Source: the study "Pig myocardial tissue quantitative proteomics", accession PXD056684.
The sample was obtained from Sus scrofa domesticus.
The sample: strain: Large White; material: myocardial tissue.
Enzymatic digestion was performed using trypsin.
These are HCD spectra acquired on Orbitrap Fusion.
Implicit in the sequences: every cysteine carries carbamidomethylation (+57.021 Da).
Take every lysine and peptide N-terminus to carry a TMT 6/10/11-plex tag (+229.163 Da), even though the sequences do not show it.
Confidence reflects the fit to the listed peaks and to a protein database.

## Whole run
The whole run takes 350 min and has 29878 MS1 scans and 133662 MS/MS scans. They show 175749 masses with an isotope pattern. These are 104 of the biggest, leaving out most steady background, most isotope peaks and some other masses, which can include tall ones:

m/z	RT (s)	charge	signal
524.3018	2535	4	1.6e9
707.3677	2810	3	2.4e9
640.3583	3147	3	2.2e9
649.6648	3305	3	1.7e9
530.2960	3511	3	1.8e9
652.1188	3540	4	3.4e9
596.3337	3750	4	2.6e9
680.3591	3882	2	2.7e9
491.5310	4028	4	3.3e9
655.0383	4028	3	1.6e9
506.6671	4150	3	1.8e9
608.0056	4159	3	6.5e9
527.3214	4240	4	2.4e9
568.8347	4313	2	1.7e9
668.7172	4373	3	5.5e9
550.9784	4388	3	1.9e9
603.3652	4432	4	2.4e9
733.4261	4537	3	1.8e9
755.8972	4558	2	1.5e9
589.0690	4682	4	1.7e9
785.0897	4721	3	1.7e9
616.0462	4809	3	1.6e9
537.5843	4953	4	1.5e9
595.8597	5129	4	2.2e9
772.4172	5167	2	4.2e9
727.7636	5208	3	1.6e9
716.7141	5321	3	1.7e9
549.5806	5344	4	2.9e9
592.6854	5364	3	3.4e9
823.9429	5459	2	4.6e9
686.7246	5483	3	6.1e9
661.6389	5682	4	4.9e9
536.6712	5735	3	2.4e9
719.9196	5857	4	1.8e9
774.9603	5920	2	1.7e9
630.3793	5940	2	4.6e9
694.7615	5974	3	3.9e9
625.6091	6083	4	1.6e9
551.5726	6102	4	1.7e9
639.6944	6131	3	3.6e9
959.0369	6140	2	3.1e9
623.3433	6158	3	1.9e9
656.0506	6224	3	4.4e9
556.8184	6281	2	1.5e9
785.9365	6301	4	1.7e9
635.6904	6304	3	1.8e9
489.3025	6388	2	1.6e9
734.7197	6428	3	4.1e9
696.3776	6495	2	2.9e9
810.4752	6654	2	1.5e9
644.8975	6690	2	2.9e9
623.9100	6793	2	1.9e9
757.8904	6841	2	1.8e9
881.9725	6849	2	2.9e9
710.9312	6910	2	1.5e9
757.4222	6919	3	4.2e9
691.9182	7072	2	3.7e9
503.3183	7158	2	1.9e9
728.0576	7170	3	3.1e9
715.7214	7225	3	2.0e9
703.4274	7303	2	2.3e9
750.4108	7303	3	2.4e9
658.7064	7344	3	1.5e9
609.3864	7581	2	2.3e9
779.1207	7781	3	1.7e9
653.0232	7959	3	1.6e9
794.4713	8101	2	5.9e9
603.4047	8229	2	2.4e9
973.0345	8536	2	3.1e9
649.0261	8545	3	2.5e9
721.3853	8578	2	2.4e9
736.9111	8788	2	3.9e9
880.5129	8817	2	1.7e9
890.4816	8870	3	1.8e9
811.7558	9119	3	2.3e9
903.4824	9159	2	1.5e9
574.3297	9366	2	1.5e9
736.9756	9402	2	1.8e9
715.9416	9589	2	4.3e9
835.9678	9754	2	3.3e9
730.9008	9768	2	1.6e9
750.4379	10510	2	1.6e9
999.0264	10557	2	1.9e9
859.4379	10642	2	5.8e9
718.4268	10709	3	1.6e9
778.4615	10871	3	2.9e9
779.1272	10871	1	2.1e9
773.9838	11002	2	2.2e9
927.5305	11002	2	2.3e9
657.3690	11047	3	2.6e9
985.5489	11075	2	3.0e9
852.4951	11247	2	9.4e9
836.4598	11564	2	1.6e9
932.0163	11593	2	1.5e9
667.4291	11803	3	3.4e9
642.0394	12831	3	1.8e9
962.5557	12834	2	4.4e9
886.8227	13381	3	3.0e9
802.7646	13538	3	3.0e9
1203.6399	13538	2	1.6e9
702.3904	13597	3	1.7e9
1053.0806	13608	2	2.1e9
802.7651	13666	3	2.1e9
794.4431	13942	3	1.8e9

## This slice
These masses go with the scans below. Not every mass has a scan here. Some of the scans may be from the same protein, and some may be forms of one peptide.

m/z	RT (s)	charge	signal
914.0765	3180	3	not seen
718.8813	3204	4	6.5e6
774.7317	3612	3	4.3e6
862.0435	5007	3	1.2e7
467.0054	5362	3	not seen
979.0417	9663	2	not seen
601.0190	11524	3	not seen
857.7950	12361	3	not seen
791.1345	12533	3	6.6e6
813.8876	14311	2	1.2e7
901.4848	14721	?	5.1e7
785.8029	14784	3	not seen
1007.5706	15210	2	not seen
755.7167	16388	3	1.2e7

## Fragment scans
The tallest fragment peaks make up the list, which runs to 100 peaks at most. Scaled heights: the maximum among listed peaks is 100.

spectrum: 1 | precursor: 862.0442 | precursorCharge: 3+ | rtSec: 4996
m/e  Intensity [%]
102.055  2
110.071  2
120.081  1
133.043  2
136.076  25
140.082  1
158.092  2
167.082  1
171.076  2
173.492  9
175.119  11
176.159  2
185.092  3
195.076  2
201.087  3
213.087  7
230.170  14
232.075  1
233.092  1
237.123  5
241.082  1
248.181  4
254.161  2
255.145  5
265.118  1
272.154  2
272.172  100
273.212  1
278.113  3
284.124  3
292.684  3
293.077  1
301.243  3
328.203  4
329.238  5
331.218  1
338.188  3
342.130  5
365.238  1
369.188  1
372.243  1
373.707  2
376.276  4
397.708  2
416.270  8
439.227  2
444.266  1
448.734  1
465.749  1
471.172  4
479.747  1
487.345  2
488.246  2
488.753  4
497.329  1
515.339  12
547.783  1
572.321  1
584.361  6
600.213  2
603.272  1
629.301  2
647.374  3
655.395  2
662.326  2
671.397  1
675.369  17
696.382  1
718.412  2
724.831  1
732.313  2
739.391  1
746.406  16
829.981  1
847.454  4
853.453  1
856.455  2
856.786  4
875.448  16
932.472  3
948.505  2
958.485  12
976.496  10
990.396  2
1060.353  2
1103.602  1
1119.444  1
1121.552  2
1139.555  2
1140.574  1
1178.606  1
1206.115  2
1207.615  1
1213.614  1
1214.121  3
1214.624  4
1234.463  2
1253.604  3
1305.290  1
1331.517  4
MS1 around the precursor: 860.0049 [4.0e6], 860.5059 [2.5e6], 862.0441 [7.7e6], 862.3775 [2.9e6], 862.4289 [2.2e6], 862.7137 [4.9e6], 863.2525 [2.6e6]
Proposed peptides: {"VSVCAETYNPDEEEEDTDPR": "99%"}
Fragment ions: immonium E (102.055), immonium C(cam) (133.043), immonium Y (136.076), y1-NH3 (158.092), y1 (175.119), internal PD-CO (185.092), internal AE (201.087), internal PD (213.087), intact tag (230.170), internal CA (232.075), internal TY-CO (237.123), y2-H2O (254.161), y2-NH3 (255.145), internal TY (265.118), y2 (272.172), internal YN (278.113), a1 (301.243), b1 (329.238), internal PDE (342.130), y3-H2O (369.188), b2 (416.270), internal PDEE (471.172), a3 (487.345), y4 (488.246), b3-H2O (497.329), b3 (515.339), internal PDEEE (600.213), y5 (603.272), a4 (647.374), b4 (675.369), a5 (718.412), y6 (732.313), b5 (746.406), a6 (847.454), b6 (875.448), a7 (948.505), b7-H2O (958.485), b7 (976.496), y8 (990.396), y9 (1119.444), b8-H2O (1121.552), b8 (1139.555), y10 (1234.463), b9 (1253.604), y11 (1331.517)

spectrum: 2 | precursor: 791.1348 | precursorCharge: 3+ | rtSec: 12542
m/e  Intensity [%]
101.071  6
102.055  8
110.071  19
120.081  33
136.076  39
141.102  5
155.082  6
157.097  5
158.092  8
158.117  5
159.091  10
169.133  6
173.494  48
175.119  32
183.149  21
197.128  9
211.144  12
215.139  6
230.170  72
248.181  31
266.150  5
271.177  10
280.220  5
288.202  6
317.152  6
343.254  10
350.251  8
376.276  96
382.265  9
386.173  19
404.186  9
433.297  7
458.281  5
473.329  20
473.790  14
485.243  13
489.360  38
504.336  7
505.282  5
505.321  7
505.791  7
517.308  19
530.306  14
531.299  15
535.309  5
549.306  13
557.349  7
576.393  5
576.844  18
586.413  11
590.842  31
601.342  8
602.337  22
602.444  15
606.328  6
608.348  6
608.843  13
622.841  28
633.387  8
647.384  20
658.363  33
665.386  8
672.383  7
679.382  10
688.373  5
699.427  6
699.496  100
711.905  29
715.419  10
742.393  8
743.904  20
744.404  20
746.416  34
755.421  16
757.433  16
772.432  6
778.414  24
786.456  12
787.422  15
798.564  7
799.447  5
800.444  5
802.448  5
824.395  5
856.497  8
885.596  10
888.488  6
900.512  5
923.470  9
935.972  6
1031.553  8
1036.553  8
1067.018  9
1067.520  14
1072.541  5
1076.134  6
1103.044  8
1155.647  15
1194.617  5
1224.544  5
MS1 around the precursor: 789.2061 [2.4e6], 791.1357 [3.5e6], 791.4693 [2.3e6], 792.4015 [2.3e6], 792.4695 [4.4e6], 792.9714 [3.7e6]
Proposed peptides: {"KM[Oxidation]FESFIESVPLLK": "99%"}
Fragment ions: immonium E (102.055), immonium F (120.081), intact tag (230.170), y4++ (350.251), y1 (376.276), y2 (489.360), b4++ (505.791), b5++ (549.306), y3 (602.444), b6++ (622.841), b7++ (679.382), y4 (699.496), b8++ (743.904), b8++ isotope (744.404), b9-H2O++ (778.414), b9++ (787.422), y5 (798.564), y6 (885.596)

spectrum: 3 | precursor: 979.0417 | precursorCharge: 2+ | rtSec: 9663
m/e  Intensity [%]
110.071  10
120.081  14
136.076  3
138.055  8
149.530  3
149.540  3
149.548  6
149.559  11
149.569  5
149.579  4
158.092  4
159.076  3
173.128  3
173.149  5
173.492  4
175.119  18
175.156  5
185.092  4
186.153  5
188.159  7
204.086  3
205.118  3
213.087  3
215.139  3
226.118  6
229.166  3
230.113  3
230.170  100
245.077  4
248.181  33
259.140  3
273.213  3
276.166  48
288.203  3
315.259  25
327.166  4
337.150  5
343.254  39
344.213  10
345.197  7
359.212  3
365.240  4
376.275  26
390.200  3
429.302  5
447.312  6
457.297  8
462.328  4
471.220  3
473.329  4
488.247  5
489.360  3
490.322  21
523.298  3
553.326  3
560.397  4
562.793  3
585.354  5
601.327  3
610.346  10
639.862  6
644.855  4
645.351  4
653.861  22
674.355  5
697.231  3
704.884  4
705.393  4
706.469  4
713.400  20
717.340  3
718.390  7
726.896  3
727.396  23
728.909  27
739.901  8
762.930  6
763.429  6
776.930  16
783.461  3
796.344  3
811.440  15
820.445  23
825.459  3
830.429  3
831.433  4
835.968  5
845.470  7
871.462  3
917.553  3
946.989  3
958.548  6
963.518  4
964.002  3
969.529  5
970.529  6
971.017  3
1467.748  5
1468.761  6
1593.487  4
Proposed peptides: {"IFPGSNIQGVNLPDTR": "99%"}
Fragment ions: immonium F (120.081), y1-NH3 (158.092), y1 (175.119), intact tag (230.170), y2-NH3 (259.140), y2 (276.166), a1 (315.259), b1 (343.254), a2 (462.328), y4-NH3 (471.220), y4 (488.247), b2 (490.322), y5 (601.327), b6 (845.470), y8 (871.462), b7 (958.548), precursor-NH3++ (970.529), y14 (1467.748), y14 isotope (1468.761)

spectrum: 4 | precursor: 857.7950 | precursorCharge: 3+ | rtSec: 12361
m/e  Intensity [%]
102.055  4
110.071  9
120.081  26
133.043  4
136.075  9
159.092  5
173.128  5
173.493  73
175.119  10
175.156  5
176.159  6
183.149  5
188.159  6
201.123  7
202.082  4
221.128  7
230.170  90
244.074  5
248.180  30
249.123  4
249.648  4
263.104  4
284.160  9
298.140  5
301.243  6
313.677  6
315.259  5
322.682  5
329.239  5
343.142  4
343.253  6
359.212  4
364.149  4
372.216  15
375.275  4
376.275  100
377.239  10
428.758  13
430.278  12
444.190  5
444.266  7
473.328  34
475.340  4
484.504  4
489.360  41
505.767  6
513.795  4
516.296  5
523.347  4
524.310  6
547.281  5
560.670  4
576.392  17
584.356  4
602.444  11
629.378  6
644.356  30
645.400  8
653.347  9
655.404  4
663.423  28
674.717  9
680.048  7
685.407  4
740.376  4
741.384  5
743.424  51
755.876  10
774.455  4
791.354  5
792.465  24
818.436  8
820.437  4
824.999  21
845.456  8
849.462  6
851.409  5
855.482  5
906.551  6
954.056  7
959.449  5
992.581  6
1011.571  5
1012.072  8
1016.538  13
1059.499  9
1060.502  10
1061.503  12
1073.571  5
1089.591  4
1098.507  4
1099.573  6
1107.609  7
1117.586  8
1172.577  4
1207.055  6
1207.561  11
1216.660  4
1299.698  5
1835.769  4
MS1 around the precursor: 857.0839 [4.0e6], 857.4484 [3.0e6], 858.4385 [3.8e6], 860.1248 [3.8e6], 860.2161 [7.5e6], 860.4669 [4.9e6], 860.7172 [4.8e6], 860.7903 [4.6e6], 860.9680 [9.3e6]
Proposed peptides: {"GQTQVLCTVTFDSLESSIK": "99%"}
Fragment ions: immonium E (102.055), immonium F (120.081), immonium C(cam) (133.043), intact tag (230.170), internal TFD (364.149), y1 (376.275), y2 (489.360), b3 (516.296), y3 (576.392), b4 (644.356), y4 (663.423), b5 (743.424), y5-H2O (774.455), y5 (792.465), y7 (992.581), b7 (1016.538), y8-H2O (1089.591), b8-H2O (1099.573), y8 (1107.609), b8 (1117.586), b9 (1216.660), b10-H2O (1299.698)

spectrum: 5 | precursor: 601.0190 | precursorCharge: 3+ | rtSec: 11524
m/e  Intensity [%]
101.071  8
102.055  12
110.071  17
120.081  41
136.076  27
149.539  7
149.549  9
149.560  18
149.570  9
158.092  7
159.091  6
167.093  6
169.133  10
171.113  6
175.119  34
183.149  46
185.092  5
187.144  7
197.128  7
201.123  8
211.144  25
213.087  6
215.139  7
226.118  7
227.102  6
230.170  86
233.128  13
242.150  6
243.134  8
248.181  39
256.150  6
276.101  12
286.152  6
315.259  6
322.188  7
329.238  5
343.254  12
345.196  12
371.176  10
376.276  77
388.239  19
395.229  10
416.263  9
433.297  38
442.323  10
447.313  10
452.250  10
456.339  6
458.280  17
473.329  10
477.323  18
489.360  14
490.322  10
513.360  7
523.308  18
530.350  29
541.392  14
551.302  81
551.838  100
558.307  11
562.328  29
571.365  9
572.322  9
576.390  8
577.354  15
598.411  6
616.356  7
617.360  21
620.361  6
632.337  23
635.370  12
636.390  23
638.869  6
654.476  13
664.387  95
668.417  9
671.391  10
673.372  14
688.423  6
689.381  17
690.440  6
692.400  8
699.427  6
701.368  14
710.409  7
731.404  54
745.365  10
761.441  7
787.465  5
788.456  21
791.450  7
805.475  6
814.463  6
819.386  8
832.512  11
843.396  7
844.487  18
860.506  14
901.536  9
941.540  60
Proposed peptides: {"GTYIPVPIVSELQR": "99%"}
Fragment ions: immonium Q (101.071), immonium E (102.055), immonium Y (136.076), y1-NH3 (158.092), y1 (175.119), intact tag (230.170), y2-NH3 (286.152), b2 (388.239), y3 (416.263), a3 (523.308), b3 (551.302), y11-NH3++ (617.360), y5 (632.337), a4 (636.390), b4 (664.387), y6 (731.404), b5 (761.441), a6 (832.512), y7 (844.487), b6 (860.506), y8 (941.540)

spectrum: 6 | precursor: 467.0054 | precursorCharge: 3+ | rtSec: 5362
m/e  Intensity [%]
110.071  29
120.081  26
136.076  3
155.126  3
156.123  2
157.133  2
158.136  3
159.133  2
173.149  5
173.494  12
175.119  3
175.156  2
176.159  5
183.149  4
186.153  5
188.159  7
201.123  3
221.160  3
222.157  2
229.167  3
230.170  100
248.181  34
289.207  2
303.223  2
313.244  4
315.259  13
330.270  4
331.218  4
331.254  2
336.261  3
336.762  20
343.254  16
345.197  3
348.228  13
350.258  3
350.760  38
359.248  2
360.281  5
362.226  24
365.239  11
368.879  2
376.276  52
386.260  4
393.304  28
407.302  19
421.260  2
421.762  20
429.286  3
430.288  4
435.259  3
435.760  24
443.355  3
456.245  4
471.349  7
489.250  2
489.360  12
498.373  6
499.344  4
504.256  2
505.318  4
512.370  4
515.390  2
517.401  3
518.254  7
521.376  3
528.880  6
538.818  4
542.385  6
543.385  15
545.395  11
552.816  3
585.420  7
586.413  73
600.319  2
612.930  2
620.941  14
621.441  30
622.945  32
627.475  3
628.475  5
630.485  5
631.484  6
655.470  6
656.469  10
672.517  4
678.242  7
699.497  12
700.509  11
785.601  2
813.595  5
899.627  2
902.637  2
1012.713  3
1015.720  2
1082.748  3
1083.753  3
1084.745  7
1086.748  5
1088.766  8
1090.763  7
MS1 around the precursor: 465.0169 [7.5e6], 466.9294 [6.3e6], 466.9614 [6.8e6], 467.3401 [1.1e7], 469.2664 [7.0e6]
Proposed peptides: no peptide assigned

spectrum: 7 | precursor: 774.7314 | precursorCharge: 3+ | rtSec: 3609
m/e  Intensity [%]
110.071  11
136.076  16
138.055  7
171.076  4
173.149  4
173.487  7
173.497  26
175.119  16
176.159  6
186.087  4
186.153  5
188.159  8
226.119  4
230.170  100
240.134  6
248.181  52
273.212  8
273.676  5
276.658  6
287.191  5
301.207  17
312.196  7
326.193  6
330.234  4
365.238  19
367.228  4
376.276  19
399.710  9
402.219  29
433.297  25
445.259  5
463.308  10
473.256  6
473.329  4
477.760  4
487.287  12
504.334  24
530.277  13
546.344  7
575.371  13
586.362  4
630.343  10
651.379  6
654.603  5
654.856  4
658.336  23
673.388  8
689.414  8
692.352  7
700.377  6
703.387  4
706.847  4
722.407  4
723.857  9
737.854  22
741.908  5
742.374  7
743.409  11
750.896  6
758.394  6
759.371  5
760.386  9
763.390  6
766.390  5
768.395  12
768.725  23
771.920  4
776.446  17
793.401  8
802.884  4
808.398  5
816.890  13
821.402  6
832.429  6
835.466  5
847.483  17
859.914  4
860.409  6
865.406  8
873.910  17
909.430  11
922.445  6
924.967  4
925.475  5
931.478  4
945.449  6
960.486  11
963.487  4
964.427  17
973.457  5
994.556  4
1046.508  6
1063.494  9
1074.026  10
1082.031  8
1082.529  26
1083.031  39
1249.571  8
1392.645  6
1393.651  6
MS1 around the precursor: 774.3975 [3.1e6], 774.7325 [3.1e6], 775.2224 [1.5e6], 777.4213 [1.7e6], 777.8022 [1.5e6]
Proposed peptides: no peptide assigned

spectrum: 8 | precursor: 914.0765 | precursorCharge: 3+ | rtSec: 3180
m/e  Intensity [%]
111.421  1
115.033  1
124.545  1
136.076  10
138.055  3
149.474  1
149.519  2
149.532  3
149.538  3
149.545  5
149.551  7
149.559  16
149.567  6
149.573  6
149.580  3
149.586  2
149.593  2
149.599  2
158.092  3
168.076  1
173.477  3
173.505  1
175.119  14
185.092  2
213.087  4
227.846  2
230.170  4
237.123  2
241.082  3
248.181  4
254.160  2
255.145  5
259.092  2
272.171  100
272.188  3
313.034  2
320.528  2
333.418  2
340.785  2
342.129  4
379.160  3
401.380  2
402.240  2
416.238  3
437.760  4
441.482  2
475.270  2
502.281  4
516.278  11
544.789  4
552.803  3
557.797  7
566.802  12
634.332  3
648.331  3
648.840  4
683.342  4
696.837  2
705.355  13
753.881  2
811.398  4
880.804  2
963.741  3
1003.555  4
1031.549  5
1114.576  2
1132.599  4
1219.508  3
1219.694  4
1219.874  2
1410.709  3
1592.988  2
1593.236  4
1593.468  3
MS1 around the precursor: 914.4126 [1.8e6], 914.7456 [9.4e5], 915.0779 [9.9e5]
Compared with scan 1, the neutral mass is about 156.10 Da heavier. The peaks in common include scan 1's y1 and y2. Moved by the same mass: scan 1's b6 to 1031.549 (b7 here), b7 to 1132.599 (b8 here).
Proposed peptides: {"RVSVCAETYNPDEEEEDTDPR": "90%"}
Fragment ions: immonium Y (136.076), y1-NH3 (158.092), y1 (175.119), internal PD-CO (185.092), internal PD (213.087), intact tag (230.170), internal EE-H2O (241.082), y2-H2O (254.160), y2-NH3 (255.145), internal EE (259.092), y2 (272.171), internal PDE (342.129), internal TYN (379.160), b5++ (416.238), b7++ (516.278), b8-H2O++ (557.797), b8++ (566.802), b9++ (648.331), b10-NH3++ (696.837), b10++ (705.355), b11++ (753.881), b12++ (811.398), a7 (1003.555), b7 (1031.549), b8 (1132.599)

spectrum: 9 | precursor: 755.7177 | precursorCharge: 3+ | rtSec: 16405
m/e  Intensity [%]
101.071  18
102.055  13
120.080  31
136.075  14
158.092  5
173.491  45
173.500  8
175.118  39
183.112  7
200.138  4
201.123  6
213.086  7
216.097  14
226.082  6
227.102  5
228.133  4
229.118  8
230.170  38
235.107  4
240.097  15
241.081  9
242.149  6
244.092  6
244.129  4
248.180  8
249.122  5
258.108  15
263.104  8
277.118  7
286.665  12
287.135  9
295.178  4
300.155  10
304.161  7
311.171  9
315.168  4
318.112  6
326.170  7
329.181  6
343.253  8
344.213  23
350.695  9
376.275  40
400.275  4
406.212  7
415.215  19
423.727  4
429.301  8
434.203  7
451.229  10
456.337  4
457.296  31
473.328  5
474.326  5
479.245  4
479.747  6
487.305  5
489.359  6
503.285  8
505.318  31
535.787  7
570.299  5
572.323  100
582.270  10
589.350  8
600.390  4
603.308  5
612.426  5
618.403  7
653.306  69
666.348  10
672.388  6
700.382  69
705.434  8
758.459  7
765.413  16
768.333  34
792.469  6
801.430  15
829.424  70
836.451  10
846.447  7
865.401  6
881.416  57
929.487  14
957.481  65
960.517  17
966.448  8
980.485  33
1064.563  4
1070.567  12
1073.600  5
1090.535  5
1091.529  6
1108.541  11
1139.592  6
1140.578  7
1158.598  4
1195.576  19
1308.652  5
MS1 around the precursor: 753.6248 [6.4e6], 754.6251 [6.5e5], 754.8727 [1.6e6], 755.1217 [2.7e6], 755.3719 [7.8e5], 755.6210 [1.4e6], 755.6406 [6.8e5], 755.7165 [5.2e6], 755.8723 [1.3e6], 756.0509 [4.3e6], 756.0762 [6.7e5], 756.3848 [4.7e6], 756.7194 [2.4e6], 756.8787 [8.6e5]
Proposed peptides: {"NLDQEQLSQVLDAMFER": "99%"}
Fragment ions: immonium Q (101.071), immonium E (102.055), immonium F (120.080), y1-NH3 (158.092), y1 (175.118), internal LS-H2O (183.112), internal QV-CO (200.138), internal LS (201.123), internal SQ (216.097), internal QV (228.133), internal LD (229.118), intact tag (230.170), internal QE-H2O (240.097), internal QL (242.149), internal DQ (244.092), internal FE-CO (249.122), internal QE (258.108), internal FE (277.118), y2-NH3 (287.135), internal LDA (300.155), y2 (304.161), internal QLS-H2O (311.171), internal SQV (315.168), internal DAM (318.112), internal QLS (329.181), b1 (344.213), a2 (429.301), y3-NH3 (434.203), y3 (451.229), b2 (457.296), b3 (572.323), y4 (582.270), y5 (653.306), a4 (672.388), b4 (700.382), y6 (768.333), a5 (801.430), b5 (829.424), y7 (881.416), a6 (929.487), b6 (957.481), y8 (980.485), b7 (1070.567), y9-H2O (1090.535), y9-H2O isotope (1091.529), y9 (1108.541), b8-H2O (1139.592), b8-NH3 (1140.578), y10 (1195.576), y11 (1308.652)

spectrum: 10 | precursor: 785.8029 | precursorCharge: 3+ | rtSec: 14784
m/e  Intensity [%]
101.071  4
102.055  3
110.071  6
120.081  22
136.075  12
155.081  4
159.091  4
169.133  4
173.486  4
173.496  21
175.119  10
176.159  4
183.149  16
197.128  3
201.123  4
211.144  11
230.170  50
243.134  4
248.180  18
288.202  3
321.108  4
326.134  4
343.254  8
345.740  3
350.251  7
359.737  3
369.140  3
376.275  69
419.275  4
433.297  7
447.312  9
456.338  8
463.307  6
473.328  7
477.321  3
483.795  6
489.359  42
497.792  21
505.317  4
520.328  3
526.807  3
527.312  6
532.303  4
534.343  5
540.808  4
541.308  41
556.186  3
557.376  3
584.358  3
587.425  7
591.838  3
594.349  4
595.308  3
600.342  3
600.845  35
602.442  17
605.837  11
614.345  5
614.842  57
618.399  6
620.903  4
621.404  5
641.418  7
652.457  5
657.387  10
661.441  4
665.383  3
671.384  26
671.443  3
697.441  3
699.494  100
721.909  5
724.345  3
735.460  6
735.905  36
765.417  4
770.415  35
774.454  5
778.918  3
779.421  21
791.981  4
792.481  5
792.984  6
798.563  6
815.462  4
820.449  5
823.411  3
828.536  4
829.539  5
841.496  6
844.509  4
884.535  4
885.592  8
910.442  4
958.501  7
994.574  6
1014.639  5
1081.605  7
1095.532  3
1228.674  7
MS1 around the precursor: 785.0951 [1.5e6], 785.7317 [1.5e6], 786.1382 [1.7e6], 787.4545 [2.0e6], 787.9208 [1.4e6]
Relative to scan 2, the neutral mass is about 16.00 Da lighter. Shared peaks include scan 2's y1, y2, y3, y4, y4++, y5 and y6. Shifted by that mass, divided by the ion's charge: scan 2's b4++ to 497.792, b5++ to 541.308, b6++ to 614.842, b7++ to 671.384, b8++ to 735.905.
Proposed peptides: {"KMFESFIESVPLLK": "99%"}
Fragment ions: immonium E (102.055), immonium F (120.081), internal VP-CO (169.133), internal PL-CO (183.149), internal VP (197.128), internal PL (211.144), intact tag (230.170), internal IE (243.134), y4++ (350.251), b2++ (359.737), y1 (376.275), y2 (489.359), b4++ (497.792), b5-H2O++ (532.303), b5++ (541.308), b1 (587.425), y3 (602.442), b6-H2O++ (605.837), b6++ (614.842), b7++ (671.384), y4 (699.494), b8++ (735.905), b9-H2O++ (770.415), b9++ (779.421), y5 (798.563), b10-NH3++ (820.449), y6 (885.592), b4 (994.574), y7 (1014.639), b5 (1081.605), b6 (1228.674)

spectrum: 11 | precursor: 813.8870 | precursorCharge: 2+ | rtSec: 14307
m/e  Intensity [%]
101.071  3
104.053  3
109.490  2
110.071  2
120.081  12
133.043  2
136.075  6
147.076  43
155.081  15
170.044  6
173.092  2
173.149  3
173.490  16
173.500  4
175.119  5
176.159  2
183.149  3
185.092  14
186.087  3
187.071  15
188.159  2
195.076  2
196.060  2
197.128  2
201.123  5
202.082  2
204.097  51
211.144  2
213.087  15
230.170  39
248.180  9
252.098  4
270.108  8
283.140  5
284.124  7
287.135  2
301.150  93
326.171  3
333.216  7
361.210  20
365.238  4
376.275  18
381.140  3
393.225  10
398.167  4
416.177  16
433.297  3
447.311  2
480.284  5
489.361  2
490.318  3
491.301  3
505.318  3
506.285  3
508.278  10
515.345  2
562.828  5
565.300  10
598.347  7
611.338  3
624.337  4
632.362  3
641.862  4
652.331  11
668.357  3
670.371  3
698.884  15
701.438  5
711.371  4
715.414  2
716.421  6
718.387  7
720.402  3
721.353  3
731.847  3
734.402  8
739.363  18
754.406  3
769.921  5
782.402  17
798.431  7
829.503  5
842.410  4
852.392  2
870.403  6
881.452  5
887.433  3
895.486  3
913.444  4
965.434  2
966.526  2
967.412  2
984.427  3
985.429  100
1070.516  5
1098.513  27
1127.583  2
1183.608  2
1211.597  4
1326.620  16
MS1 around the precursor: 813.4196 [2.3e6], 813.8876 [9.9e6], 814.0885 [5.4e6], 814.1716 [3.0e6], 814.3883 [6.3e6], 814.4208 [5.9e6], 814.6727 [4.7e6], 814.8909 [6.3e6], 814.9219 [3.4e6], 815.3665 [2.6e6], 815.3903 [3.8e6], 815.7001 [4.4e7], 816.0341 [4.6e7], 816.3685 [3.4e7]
Proposed peptides: {"MFGSSMDLIDPGQ": "99%"}
Fragment ions: immonium Q (101.071), immonium M (104.053), immonium F (120.081), y1 (147.076), internal PG (155.081), internal DP-CO (185.092), y2-H2O (186.087), y2-NH3 (187.071), y2 (204.097), internal DP (213.087), intact tag (230.170), internal DPG (270.108), y3-H2O (283.140), y3-NH3 (284.124), y3 (301.150), internal IDP (326.171), a1 (333.216), b1 (361.210), y4-H2O (398.167), y4 (416.177), a2 (480.284), b2 (508.278), b3 (565.300), y6-H2O (624.337), b4 (652.331), a5 (711.371), b5-H2O (721.353), b5 (739.363), a6 (842.410), b6-H2O (852.392), b6 (870.403), b7-H2O (967.412), b7 (985.429), a8 (1070.516), b8 (1098.513), a9 (1183.608), b9 (1211.597), b10 (1326.620)

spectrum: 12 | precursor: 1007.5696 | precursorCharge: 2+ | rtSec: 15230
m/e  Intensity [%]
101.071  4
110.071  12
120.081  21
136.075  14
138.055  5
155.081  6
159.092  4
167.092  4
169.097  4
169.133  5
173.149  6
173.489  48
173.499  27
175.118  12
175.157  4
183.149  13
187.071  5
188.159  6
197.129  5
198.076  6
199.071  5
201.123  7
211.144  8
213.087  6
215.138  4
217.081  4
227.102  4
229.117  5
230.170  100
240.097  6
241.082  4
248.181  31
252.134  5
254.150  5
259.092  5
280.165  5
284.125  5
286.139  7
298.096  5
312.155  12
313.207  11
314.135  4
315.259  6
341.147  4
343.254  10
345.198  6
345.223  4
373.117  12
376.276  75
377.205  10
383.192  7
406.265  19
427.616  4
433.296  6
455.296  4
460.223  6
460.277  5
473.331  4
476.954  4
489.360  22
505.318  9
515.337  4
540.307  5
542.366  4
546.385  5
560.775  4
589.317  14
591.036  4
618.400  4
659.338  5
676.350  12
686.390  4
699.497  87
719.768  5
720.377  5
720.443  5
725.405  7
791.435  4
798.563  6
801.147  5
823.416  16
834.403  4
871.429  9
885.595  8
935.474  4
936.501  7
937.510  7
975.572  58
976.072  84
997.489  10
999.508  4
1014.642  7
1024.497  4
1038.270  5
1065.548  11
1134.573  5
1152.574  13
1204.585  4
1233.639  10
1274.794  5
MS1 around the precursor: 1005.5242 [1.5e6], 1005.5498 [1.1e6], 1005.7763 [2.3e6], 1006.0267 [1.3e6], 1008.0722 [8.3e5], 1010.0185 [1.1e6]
Compared with scan 2, this peptide measures about 357.26 Da lighter. The peaks in common include scan 2's y1, y2, y4, y5 and y6.
Proposed peptides: {"M[Oxidation]FESFIESVPLLK": "99%"}
Fragment ions: immonium F (120.081), intact tag (230.170), y1 (376.276), b1 (377.205), b2-CH4SO (460.277), y2 (489.360), b3-CH4SO (589.317), b4-CH4SO (676.350), y4 (699.497), y5 (798.563), b5-CH4SO (823.416), y6 (885.595), b6-CH4SO (936.501), b6-CH4SO isotope (937.510), precursor-CH4SO++ (975.572), precursor-CH4SO++ isotope (976.072), y7 (1014.642), b7-CH4SO (1065.548), b8-CH4SO (1152.574), y9 (1274.794)

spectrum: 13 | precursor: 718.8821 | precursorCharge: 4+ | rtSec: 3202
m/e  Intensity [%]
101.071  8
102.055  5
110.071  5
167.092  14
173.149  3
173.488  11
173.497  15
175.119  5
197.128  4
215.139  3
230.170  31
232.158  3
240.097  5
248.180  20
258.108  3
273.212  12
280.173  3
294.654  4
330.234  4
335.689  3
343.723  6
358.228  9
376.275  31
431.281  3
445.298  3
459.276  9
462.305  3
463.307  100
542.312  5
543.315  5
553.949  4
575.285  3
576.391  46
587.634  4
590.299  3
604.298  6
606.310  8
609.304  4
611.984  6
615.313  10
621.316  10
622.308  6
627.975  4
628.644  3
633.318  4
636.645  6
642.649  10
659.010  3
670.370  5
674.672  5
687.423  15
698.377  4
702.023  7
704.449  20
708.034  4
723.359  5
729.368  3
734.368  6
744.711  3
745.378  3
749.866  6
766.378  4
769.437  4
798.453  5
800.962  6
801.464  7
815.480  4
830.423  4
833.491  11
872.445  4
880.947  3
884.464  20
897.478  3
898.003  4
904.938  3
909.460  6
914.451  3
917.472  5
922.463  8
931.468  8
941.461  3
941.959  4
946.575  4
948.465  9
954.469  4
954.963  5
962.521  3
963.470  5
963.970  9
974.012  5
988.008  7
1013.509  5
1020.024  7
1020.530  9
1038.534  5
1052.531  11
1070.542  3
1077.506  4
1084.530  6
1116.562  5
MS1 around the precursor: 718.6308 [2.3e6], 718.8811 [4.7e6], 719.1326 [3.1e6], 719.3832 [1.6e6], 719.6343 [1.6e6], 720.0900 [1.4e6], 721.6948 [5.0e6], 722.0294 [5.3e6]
Proposed peptides: not identified

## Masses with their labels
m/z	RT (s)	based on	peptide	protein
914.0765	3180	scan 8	RVSVCAETYNPDEEEEDTDPR	PRKAR2A
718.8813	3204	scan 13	unassigned	-
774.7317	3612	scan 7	unassigned	-
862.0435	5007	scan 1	VSVCAETYNPDEEEEDTDPR	PRKAR2A
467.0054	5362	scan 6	unassigned	-
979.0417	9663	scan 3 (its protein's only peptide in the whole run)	IFPGSNIQGVNLPDTR	ENG (rests on one peptide)
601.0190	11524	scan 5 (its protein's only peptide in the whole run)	GTYIPVPIVSELQR	F13A1 (rests on one peptide)
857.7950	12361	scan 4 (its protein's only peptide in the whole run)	GQTQVLCTVTFDSLESSIK	Polyribonucleotide nucleotidyltransferase 1, mitochondrial (A0A8D1XE26) (rests on one peptide)
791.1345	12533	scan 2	KM[Oxidation]FESFIESVPLLK	PRKAR2A
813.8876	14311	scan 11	MFGSSMDLIDPGQ	PRKAR2A
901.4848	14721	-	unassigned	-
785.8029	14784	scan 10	KMFESFIESVPLLK	PRKAR2A
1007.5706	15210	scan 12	M[Oxidation]FESFIESVPLLK	PRKAR2A
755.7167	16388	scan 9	NLDQEQLSQVLDAMFER	PRKAR2A

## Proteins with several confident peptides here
- Scans 1, 2, 8, 9, 10, 11 and 12: 6 peptides of cAMP-dependent protein kinase type II-alpha regulatory subunit (PRKAR2A, C1PIG4). These scans cover residues 94-114, 139-155, 247-260 and 389-401 of its 401 residues.